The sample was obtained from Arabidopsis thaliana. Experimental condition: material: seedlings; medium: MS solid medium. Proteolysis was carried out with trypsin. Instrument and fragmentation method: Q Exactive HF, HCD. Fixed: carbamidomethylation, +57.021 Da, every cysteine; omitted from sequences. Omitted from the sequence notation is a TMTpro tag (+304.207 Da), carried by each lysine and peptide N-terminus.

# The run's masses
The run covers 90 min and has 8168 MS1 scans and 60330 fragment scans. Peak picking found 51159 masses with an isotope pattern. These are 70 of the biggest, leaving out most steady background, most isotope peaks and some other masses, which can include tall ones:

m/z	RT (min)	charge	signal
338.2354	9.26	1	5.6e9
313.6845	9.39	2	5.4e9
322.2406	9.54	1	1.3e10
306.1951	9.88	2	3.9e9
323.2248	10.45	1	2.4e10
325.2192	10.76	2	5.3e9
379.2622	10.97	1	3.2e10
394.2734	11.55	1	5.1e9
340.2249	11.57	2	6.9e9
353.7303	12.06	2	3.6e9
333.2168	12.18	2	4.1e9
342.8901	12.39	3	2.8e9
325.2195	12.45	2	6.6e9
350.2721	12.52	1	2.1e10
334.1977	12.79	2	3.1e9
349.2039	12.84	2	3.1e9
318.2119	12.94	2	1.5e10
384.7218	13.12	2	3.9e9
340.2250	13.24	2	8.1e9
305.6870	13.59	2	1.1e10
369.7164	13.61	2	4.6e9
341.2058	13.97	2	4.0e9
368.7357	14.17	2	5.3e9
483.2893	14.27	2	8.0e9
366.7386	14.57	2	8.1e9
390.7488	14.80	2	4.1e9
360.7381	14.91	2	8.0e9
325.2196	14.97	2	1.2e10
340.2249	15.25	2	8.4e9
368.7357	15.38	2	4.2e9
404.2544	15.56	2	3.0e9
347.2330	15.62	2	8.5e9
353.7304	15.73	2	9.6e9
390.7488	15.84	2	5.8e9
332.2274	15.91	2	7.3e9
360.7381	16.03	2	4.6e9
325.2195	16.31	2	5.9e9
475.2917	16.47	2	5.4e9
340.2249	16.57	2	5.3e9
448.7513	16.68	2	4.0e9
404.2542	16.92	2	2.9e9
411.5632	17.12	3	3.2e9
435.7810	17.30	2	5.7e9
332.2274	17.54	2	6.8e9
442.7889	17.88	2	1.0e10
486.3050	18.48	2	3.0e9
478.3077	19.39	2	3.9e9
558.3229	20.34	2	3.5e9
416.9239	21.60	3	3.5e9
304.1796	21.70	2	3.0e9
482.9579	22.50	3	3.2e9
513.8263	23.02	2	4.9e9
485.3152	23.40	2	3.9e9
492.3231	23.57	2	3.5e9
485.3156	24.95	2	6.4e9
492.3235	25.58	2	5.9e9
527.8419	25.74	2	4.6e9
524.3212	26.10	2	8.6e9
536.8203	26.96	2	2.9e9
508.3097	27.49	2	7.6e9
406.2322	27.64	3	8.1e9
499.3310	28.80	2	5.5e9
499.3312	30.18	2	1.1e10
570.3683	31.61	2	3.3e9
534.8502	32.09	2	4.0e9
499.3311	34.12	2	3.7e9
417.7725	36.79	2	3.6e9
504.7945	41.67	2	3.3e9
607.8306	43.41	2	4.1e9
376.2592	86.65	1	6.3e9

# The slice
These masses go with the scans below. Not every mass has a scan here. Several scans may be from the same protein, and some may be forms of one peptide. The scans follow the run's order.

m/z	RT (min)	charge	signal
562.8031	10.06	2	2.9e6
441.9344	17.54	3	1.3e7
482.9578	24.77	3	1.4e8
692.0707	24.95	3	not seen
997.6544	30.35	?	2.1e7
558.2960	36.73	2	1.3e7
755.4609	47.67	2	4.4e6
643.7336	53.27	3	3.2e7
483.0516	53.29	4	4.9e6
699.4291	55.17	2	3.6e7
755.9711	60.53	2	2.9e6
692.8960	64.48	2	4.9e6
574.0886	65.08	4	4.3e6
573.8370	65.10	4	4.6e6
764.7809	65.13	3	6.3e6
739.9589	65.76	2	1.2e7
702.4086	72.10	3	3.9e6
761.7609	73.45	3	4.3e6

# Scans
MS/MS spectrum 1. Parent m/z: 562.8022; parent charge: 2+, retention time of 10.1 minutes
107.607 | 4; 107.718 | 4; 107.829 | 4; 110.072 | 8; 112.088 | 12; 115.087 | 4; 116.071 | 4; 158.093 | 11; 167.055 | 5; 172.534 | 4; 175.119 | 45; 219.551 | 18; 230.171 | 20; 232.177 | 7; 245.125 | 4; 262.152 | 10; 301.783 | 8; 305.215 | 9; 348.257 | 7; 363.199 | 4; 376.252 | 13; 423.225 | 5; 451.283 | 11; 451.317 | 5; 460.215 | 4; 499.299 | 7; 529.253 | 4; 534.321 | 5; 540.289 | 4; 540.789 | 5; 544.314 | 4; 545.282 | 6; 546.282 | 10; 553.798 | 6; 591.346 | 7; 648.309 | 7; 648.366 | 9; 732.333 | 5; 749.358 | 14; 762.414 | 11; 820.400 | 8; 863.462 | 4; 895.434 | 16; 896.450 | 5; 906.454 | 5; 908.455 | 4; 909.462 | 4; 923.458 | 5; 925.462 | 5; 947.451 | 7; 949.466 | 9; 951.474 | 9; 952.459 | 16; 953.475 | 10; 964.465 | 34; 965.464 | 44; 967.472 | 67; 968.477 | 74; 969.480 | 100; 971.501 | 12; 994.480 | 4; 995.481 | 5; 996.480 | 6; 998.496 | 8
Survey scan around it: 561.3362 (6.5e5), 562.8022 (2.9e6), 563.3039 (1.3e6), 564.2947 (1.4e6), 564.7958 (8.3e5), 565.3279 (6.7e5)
Peak labels: 175.119 = y1 | 749.358 = y8 | 376.252 = b1 | 112.088 = imm. R-NH3 | 762.414 = b6 | 158.093 = y1-NH3 | 262.152 = y2 | 305.215 = tag ion | 648.366 = b5 | 648.309 = y7 | 591.346 = b4 | 348.257 = a1 | 553.798 = precursor-H2O^2+ | 534.321 = b3 | 732.333 = y8-NH3 | 245.125 = y2-NH3 | 460.215 = y4-NH3 | 363.199 = y3 | 863.462 = b7
Shortlist:
1) ATGGGNTSR | high
Source protein: Small ribosomal subunit protein uS9y (RPS16B, Q9M8X9)

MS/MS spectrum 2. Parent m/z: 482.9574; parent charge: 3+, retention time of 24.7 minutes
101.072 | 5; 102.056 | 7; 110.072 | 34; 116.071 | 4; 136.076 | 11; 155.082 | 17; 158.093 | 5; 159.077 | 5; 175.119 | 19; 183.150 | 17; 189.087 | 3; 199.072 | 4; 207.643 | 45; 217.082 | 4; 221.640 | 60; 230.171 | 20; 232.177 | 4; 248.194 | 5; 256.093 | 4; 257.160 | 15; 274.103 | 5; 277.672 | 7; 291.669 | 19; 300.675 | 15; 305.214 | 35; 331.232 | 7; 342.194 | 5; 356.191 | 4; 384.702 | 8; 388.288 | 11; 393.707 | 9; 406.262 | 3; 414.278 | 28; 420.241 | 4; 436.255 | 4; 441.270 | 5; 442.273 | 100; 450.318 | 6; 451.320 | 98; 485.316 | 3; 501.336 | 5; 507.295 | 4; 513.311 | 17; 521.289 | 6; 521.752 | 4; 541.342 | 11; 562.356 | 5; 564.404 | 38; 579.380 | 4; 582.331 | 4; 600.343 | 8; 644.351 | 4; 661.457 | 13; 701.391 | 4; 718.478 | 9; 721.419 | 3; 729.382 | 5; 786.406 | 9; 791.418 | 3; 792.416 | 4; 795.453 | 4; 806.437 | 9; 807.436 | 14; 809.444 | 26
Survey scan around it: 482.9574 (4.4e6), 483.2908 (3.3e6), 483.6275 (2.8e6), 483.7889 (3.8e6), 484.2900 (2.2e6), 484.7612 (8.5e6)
Peak labels: 442.273 = b1 | 451.320 = y1 | 221.640 = b1^2+ | 564.404 = y2 | 305.214 = tag ion | 110.072 = imm. H | 414.278 = a1 | 291.669 = b3-H2O^2+ | 155.082 = internal GP | 513.311 = b2 | 300.675 = b3^2+ | 257.160 = b2^2+ | 661.457 = y3 | 393.707 = b5^2+ | 718.478 = y4 | 786.406 = b5 | 600.343 = b3 | 384.702 = b5-H2O^2+ | 102.056 = imm. E | 331.232 = y3^2+ | 729.382 = b4 | 274.103 = internal SEG | 159.077 = internal AS | 701.391 = a4 | 356.191 = b4-H2O^2+ | 256.093 = internal SEG-H2O | 199.072 = internal SE-H2O | 217.082 = internal SE | 582.331 = b3-H2O | 485.316 = a2 | 189.087 = internal SE-CO
Shortlist:
1) HASEGPLK | high
Source protein: Glyceraldehyde-3-phosphate dehydrogenase GAPCP1, chloroplastic (GAPCP1, Q9SAJ6)

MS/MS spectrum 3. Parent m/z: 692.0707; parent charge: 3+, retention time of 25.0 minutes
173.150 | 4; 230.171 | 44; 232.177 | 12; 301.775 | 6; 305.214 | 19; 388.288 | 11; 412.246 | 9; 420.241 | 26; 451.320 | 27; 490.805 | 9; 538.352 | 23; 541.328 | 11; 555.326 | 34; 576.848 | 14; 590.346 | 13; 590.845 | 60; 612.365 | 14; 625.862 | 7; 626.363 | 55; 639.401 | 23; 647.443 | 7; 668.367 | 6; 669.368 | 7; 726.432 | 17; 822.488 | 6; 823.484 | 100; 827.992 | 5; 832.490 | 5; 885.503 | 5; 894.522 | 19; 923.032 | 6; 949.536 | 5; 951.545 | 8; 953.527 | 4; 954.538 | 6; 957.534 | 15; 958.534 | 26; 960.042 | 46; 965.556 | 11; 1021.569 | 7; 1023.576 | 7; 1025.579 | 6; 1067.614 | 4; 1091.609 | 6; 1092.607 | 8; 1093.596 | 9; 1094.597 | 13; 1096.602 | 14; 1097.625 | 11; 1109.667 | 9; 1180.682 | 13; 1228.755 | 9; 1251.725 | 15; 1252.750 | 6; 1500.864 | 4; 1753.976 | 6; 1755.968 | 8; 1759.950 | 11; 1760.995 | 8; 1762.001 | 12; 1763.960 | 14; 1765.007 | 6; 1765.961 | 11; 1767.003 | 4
Peak labels: 823.484 = y5 | 590.845 = b5^2+ | 626.363 = b6^2+ | 555.326 = b4^2+ | 451.320 = y1 | 420.241 = b1 | 639.401 = y3 | 538.352 = y2 | 305.214 = tag ion | 894.522 = y6 | 726.432 = y4 | 1251.725 = b6 | 1180.682 = b5 | 1094.597 = y8 | 965.556 = y7 | 490.805 = b3^2+ | 412.246 = y5^2+ | 827.992 = y10^2+
Shortlist:
1) DKQEAAPSTSK | high
Source protein: Signal recognition particle subunit SRP72 (At1g67680, Q9FXD4)

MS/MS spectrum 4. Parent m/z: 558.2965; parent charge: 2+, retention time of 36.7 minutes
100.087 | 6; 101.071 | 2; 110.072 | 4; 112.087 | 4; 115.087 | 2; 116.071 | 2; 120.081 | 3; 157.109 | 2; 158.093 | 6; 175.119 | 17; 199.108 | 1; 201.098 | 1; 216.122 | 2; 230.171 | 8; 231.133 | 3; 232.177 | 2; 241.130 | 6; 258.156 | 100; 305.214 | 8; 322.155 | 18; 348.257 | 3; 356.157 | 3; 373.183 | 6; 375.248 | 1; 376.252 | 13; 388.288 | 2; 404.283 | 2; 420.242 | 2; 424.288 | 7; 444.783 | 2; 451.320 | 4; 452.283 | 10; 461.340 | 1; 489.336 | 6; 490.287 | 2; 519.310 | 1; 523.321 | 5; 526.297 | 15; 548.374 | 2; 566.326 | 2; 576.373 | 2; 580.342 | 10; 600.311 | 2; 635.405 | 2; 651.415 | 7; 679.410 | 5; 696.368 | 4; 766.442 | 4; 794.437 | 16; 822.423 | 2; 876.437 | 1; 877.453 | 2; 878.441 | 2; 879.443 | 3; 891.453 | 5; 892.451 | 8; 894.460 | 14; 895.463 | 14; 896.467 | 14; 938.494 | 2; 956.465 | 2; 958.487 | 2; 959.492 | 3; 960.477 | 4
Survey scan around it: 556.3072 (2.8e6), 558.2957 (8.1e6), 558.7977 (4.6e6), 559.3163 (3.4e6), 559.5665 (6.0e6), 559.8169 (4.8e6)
Peak labels: 258.156 = y2-CH4SO | 322.155 = y2 | 175.119 = y1 | 794.437 = b5 | 526.297 = precursor-CH4SO^2+ | 580.342 = b3 | 452.283 = b1 | 305.214 = tag ion | 651.415 = a4 | 424.288 = a1 | 158.093 = y1-NH3 | 373.183 = y3-CH4SO | 523.321 = b2 | 679.410 = b4 | 112.087 = imm. R-NH3 | 766.442 = a5 | 120.081 = imm. F | 600.311 = y6-CH4SO | 157.109 = y1-H2O
Shortlist:
1) FAGVDM[Oxidation]R | high
Source protein: Small ribosomal subunit protein uS9y (RPS16B, Q9M8X9)

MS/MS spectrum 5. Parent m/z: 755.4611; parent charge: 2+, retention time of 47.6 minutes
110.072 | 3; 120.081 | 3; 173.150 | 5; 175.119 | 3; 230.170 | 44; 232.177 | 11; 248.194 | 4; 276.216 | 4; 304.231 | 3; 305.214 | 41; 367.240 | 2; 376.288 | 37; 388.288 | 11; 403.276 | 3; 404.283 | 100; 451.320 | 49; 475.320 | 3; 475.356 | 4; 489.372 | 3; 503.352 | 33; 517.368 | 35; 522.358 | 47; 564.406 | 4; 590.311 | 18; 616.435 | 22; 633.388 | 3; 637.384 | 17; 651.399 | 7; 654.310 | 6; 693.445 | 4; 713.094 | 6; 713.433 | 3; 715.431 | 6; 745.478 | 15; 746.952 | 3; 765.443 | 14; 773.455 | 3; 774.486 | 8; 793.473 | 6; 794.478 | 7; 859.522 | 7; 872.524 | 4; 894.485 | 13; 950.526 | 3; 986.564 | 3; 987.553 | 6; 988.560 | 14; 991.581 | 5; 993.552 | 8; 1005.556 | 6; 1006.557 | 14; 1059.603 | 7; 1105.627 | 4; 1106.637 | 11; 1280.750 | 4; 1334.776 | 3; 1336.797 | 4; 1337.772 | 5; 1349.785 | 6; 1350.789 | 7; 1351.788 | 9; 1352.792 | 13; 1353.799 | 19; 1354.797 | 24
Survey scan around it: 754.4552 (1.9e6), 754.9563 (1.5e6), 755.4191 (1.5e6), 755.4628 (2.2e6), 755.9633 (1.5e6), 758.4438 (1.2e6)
Peak labels: 404.283 = b1 | 451.320 = y1 | 522.358 = y2 | 305.214 = tag ion | 376.288 = a1 | 517.368 = b2 | 616.435 = b3 | 745.478 = b4 | 988.560 = b6 | 765.443 = y4 | 894.485 = y5 | 1106.637 = y7 | 993.552 = y6 | 651.399 = y3 | 859.522 = b5 | 1059.603 = b7 | 746.952 = precursor-NH3^2+ | 489.372 = a2 | 633.388 = y3-H2O
Shortlist:
1) VLVENEAK | high
Source protein: Methylcrotonoyl-CoA carboxylase subunit alpha, mitochondrial (MCCA, Q42523)

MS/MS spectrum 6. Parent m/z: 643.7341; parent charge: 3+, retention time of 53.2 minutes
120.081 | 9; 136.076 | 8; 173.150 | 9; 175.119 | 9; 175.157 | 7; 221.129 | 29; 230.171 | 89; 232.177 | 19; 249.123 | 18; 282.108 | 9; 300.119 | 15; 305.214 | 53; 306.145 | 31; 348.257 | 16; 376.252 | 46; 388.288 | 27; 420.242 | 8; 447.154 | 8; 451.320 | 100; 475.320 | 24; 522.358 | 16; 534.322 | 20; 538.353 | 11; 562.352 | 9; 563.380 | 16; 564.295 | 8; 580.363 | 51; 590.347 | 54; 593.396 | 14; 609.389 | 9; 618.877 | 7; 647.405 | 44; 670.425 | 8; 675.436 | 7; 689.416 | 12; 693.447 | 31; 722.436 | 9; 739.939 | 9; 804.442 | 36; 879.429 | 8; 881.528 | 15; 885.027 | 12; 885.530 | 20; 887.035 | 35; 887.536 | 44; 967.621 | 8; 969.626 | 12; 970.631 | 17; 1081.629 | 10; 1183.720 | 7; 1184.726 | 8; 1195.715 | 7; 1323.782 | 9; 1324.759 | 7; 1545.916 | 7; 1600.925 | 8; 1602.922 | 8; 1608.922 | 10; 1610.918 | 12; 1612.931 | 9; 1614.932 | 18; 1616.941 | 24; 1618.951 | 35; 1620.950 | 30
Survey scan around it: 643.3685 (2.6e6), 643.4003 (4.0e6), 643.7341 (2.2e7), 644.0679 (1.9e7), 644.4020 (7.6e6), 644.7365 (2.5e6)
Peak labels: 451.320 = y1 | 590.347 = b3 | 305.214 = tag ion | 580.363 = y2 | 376.252 = b1 | 647.405 = internal VDK | 804.442 = b5 | 693.447 = y3 | 475.320 = b2 | 563.380 = y4^2+ | 348.257 = a1 | 689.416 = b4 | 739.939 = b8^2+ | 562.352 = a3 | 670.425 = y6^2+ | 618.877 = b6^2+ | 675.436 = y3-H2O
Shortlist:
1) AVDVDKLEK | high
Source protein: Signal recognition particle subunit SRP72 (At1g67680, Q9FXD4)

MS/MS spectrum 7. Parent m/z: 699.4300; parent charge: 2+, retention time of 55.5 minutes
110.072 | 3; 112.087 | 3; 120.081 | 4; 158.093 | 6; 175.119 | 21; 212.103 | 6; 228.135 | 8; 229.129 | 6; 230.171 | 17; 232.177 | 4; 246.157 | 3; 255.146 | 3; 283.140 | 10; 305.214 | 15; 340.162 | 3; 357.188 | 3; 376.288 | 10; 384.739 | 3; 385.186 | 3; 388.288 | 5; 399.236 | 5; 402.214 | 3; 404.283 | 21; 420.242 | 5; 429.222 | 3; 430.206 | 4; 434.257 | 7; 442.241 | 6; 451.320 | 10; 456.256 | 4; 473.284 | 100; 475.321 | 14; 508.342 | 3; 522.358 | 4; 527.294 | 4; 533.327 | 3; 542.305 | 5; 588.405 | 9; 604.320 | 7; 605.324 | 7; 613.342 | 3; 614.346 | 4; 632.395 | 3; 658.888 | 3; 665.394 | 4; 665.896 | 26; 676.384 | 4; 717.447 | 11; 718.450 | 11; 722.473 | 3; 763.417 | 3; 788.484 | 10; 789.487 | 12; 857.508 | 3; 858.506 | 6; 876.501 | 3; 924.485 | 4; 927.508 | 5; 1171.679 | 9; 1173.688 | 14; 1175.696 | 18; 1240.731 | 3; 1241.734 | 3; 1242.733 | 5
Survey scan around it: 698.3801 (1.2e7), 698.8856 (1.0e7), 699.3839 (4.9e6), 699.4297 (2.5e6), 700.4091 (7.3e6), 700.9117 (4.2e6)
Peak labels: 305.214 = tag ion | 451.320 = y1 | 434.257 = b1 | 676.384 = b3 | 522.358 = y2 | 763.417 = b4 | 876.501 = b5 | 722.473 = y4
Shortlist:
1) ELESLAK | medium
Source protein: Calcium-binding EF hand family protein (AN1_LOCUS2300, A0A654ECX6), if the peptide is right

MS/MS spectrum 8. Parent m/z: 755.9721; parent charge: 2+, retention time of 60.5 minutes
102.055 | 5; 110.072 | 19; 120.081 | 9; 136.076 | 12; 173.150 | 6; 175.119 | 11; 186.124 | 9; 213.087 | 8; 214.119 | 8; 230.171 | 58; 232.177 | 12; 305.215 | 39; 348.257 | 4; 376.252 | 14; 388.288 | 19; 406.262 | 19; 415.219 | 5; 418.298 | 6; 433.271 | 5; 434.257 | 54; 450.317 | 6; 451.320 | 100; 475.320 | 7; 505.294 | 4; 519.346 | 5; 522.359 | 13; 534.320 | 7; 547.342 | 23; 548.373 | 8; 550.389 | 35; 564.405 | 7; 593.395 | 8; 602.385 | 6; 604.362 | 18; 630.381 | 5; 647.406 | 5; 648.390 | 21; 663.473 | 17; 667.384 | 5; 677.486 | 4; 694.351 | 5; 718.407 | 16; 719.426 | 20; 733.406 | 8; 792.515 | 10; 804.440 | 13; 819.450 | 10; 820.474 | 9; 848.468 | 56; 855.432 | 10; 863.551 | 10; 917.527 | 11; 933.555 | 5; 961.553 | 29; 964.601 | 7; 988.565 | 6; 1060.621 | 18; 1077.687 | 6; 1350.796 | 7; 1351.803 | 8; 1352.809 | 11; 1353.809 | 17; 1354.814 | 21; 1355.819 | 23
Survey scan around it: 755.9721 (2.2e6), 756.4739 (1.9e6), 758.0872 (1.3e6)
Peak labels: 451.320 = y1 | 848.468 = b5 | 434.257 = b1 | 305.215 = tag ion | 550.389 = y2 | 961.553 = b6 | 547.342 = b2 | 648.390 = b3 | 719.426 = b4 | 406.262 = a1 | 1060.621 = b7 | 663.473 = y3 | 863.551 = y5 | 792.515 = y4 | 820.474 = a5 | 964.601 = y6 | 1077.687 = y7 | 102.055 = imm. E | 933.555 = a6 | 519.346 = a2 | 415.219 = internal LTAE | 630.381 = b3-H2O
Shortlist:
1) ELTAEIVK | high
Source protein: Calcium-binding EF hand family protein (AN1_LOCUS2300, A0A654ECX6)

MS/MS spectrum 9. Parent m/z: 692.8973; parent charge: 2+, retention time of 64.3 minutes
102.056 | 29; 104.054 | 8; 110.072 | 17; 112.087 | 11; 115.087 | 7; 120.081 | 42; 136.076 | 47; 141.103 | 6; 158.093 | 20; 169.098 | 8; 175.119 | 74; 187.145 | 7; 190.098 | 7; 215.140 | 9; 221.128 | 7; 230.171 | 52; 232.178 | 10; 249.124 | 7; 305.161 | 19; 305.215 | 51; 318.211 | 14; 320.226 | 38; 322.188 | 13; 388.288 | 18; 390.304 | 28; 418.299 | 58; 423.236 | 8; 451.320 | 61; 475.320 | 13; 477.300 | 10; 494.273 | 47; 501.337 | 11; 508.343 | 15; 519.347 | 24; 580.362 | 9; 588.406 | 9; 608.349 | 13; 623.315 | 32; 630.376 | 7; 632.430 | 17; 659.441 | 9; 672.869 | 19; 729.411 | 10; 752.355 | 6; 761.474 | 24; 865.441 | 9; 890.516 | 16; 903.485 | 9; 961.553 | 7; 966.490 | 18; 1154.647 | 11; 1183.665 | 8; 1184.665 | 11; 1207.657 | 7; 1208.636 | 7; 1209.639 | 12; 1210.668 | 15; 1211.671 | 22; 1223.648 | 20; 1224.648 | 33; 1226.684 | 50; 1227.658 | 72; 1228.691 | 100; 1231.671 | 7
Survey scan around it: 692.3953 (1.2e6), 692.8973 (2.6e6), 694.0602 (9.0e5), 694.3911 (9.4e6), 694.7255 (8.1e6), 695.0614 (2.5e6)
Peak labels: 175.119 = y1 | 418.299 = b1 | 305.215 = tag ion | 494.273 = y4 | 120.081 = imm. F | 623.315 = y5 | 102.056 = imm. E | 390.304 = a1 | 761.474 = b4 | 519.347 = b2 | 158.093 = y1-NH3 | 305.161 = y2-NH3 | 966.490 = y8 | 632.430 = b3 | 890.516 = b5 | 322.188 = y2 | 112.087 = imm. R-NH3 | 501.337 = b2-H2O | 865.441 = y7 | 423.236 = y3 | 961.553 = b6 | 752.355 = y6
Shortlist:
1) LTIEEATFR as its M+1 isotope | high
Source protein: Calcium-binding EF hand family protein (AN1_LOCUS2300, A0A654ECX6)

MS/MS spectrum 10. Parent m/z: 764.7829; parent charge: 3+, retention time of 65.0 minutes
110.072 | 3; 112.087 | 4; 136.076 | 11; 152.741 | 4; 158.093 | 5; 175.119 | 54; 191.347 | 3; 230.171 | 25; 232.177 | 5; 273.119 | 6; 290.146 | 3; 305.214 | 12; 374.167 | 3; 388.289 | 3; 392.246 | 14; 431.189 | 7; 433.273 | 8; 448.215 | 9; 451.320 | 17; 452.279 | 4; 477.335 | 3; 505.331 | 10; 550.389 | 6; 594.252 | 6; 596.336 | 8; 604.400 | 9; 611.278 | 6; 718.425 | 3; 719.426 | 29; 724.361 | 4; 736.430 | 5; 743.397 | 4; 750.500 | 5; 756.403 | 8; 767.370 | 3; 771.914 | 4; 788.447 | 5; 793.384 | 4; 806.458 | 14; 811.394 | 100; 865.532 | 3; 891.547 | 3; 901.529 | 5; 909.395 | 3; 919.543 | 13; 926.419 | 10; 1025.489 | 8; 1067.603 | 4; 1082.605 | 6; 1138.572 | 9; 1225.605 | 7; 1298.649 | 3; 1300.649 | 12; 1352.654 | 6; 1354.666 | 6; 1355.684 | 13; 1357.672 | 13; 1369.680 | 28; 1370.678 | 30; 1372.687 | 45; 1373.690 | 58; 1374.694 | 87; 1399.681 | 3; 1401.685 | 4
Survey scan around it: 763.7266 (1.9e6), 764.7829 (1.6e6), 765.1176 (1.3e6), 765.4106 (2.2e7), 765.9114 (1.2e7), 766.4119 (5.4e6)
Peak labels: 451.320 = y1 | 305.214 = tag ion | 433.273 = y5^2+ | 550.389 = y2 | 750.500 = y4 | 771.914 = b8^2+ | 452.279 = b1 | 865.532 = y5
Shortlist:
1) FEEGKLDDSIVK | fairly high
Source protein: Calcium-binding EF hand family protein (AN1_LOCUS2300, A0A654ECX6)
Probable co-eluting peptide: SLVDSLYGTDR [z=2] - 175.119 = y1 | 290.146 = y2 | 448.215 = y4 | 505.331 = b2 | 604.400 = b3 | 611.278 = y5 | 719.426 = b4 | 724.361 = y6 | 806.458 = b5 | 811.394 = y7 | 919.543 = b6 | 926.419 = y8 | 1025.489 = y9 | 1082.605 = b7 | 1138.572 = y10

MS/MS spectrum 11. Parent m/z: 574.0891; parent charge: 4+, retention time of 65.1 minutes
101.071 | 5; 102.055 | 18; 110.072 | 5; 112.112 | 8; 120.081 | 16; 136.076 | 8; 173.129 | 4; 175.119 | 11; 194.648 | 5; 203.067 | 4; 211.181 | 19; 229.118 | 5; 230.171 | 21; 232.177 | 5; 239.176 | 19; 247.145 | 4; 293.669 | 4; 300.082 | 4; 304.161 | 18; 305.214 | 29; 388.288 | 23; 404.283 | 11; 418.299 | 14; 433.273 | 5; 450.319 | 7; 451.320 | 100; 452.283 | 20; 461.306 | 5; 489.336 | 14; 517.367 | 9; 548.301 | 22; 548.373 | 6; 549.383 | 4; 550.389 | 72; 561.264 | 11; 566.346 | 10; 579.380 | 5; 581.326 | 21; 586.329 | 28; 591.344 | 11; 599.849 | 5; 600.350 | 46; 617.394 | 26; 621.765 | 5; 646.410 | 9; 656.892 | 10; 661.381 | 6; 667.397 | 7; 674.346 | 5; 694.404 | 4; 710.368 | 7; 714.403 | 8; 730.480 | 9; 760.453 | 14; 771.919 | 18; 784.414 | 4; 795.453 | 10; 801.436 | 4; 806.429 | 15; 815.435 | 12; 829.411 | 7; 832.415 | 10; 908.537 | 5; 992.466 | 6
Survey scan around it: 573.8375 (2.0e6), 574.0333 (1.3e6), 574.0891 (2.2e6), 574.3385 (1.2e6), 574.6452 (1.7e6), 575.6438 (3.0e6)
Peak labels: 451.320 = y1 | 550.389 = y2 | 600.350 = b5^2+ | 305.214 = tag ion | 581.326 = b2 | 452.283 = b1 | 771.919 = b8^2+ | 102.055 = imm. E | 120.081 = imm. F | 806.429 = b9-H2O^2+ | 815.435 = b9^2+ | 591.344 = b5-H2O^2+ | 656.892 = b6^2+ | 714.403 = b7^2+ | 710.368 = b3 | 229.118 = internal LD | 433.273 = y5^2+ | 203.067 = internal DS
Shortlist:
1) FEEGKLDDSIVK as its M+1 isotope | high
Source protein: Calcium-binding EF hand family protein (AN1_LOCUS2300, A0A654ECX6)

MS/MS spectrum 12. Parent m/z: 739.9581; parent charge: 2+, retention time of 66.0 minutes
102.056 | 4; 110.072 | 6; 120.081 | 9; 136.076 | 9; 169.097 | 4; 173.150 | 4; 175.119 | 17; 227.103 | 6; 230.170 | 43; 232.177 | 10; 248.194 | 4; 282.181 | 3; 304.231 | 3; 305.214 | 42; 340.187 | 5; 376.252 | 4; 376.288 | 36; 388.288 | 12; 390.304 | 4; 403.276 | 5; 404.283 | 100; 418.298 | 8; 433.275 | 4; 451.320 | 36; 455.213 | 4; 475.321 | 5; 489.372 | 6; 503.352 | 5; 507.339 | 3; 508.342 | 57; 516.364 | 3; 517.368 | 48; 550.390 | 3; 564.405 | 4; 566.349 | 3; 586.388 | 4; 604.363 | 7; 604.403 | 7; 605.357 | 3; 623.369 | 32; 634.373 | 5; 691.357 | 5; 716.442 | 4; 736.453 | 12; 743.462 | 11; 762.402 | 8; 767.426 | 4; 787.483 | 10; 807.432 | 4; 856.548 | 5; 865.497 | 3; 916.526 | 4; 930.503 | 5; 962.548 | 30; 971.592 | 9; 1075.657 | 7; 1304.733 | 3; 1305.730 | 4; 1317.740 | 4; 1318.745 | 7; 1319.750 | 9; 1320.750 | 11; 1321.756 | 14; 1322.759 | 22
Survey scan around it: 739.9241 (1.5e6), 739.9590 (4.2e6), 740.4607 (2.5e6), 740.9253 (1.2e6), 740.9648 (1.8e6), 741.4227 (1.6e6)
Peak labels: 404.283 = b1 | 508.342 = y2 | 517.368 = b2 | 305.214 = tag ion | 451.320 = y1 | 376.288 = a1 | 623.369 = y3 | 962.548 = y6 | 736.453 = y4 | 743.462 = b4 | 489.372 = a2 | 227.103 = internal PE | 340.187 = internal LPE | 856.548 = b5 | 102.056 = imm. E | 455.213 = internal PELN[Deamidated] | 865.497 = y5 | 605.357 = y3-H2O
Shortlist:
1) VLPELN[Deamidated]GK | high
Source protein: Glyceraldehyde-3-phosphate dehydrogenase GAPCP1, chloroplastic (GAPCP1, Q9SAJ6) (or a close relative)

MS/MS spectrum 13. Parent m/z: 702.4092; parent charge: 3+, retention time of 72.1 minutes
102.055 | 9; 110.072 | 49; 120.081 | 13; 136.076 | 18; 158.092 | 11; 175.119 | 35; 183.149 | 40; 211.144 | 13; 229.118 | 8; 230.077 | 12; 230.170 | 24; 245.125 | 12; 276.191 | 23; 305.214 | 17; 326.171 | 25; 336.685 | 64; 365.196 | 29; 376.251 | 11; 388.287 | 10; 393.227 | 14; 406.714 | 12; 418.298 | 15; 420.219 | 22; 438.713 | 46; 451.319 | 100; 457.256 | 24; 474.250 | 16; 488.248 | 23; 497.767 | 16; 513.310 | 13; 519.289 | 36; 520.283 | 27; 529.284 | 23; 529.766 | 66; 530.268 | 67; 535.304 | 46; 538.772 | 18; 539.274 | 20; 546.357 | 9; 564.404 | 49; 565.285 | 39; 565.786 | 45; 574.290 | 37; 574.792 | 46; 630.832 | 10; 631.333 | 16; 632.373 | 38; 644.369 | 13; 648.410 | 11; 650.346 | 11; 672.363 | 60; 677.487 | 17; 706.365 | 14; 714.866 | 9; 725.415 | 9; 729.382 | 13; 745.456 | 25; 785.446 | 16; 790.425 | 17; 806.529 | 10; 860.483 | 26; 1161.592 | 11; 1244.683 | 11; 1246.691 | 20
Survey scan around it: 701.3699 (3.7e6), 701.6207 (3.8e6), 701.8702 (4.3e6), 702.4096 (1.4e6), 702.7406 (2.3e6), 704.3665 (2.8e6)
Peak labels: 451.319 = y1 | 336.685 = b3^2+ | 672.363 = b3 | 110.072 = imm. H | 564.404 = y2 | 535.304 = b2 | 520.283 = b7-H2O^2+ | 457.256 = b5^2+ | 529.284 = b7^2+ | 305.214 = tag ion | 677.487 = y3 | 785.446 = b4 | 393.227 = b4^2+ | 644.369 = a3 | 650.346 = b9^2+ | 806.529 = y4 | 102.055 = imm. E | 714.866 = b10^2+
Shortlist:
1) TEHIQSGLEELIK | high
Source protein: Calcium-binding EF hand family protein (AN1_LOCUS2300, A0A654ECX6)

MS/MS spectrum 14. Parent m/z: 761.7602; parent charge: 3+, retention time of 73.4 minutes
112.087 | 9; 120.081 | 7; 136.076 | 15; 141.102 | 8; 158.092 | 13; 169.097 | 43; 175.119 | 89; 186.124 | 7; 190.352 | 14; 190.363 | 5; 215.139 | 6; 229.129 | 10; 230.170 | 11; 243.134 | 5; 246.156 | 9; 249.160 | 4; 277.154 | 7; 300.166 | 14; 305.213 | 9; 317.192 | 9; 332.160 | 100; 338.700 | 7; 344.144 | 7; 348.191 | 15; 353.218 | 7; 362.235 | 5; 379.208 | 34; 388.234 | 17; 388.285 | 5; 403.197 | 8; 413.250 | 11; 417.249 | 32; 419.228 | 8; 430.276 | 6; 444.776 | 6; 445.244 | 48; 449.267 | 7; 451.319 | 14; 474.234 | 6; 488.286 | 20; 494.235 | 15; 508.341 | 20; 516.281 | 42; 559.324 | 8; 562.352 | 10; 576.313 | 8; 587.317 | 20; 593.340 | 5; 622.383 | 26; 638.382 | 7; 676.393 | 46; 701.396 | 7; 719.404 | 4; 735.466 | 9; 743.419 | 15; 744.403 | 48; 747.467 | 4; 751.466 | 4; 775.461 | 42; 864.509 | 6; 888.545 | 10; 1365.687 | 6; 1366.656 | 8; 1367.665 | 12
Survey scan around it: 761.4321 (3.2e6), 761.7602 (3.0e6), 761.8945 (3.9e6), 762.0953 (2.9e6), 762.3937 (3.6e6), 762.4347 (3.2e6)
Peak labels: 676.393 = b4 | 775.461 = b5 | 622.383 = y3 | 508.341 = y2 | 451.319 = y1 | 562.352 = b3 | 888.545 = b6 | 735.466 = y4 | 305.213 = tag ion | 449.267 = b2 | 864.509 = y5 | 362.235 = b1 | 747.467 = a5
Shortlist:
1) GSINVIDDSTLEINGK | high
Source protein: Glyceraldehyde-3-phosphate dehydrogenase GAPCP1, chloroplastic (GAPCP1, Q9SAJ6)

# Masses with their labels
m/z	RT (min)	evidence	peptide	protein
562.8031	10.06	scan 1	ATGGGNTSR	RPS16B
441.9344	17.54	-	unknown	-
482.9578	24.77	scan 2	HASEGPLK	GAPCP1
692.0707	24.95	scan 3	DKQEAAPSTSK	Signal recognition particle subunit SRP72 (Q9FXD4)
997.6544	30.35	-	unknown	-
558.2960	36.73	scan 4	FAGVDM[Oxidation]R	RPS16B
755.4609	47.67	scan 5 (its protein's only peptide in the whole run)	VLVENEAK	MCCA (rests on one peptide)
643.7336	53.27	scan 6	AVDVDKLEK	Signal recognition particle subunit SRP72 (Q9FXD4)
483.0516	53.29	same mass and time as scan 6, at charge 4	AVDVDKLEK	Signal recognition particle subunit SRP72 (Q9FXD4)
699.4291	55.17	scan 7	ELESLAK (uncertain)	Calcium-binding EF hand family protein (A0A654ECX6), if the peptide is right
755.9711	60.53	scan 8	ELTAEIVK	Calcium-binding EF hand family protein (A0A654ECX6)
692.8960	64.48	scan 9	LTIEEATFR as its M+1 isotope	Calcium-binding EF hand family protein (A0A654ECX6)
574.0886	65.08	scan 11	FEEGKLDDSIVK as its M+1 isotope	Calcium-binding EF hand family protein (A0A654ECX6)
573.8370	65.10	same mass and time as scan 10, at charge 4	FEEGKLDDSIVK	Calcium-binding EF hand family protein (A0A654ECX6)
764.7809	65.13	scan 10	FEEGKLDDSIVK	Calcium-binding EF hand family protein (A0A654ECX6)
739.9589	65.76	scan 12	VLPELN[Deamidated]GK	GAPCP1 (or a close relative)
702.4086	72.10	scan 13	TEHIQSGLEELIK	Calcium-binding EF hand family protein (A0A654ECX6)
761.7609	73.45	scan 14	GSINVIDDSTLEINGK	GAPCP1

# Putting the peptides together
- Scans 1 and 4: 2 peptides of Small ribosomal subunit protein uS9y (RPS16B, Q9M8X9). These scans cover residues 63-69 and 72-80 of its 146 residues.
- Scans 2, 12 and 14: 3 peptides of Glyceraldehyde-3-phosphate dehydrogenase GAPCP1, chloroplastic (GAPCP1, Q9SAJ6). These scans cover residues 141-156, 304-311 and 348-355 of its 422 residues. 1 of the peptides could also come from a close relative.
- Scans 3 and 6: 2 peptides of Signal recognition particle subunit SRP72 (At1g67680, Q9FXD4). These scans cover residues 538-546 and 629-639 of its 664 residues.
- Scans 8, 9, 10, 11 and 13: 4 peptides of Calcium-binding EF hand family protein (AN1_LOCUS2300, A0A654ECX6). These scans cover residues 82-89, 708-716, 732-743 and 746-758 of its 1248 residues. Scan 7 may belong here too.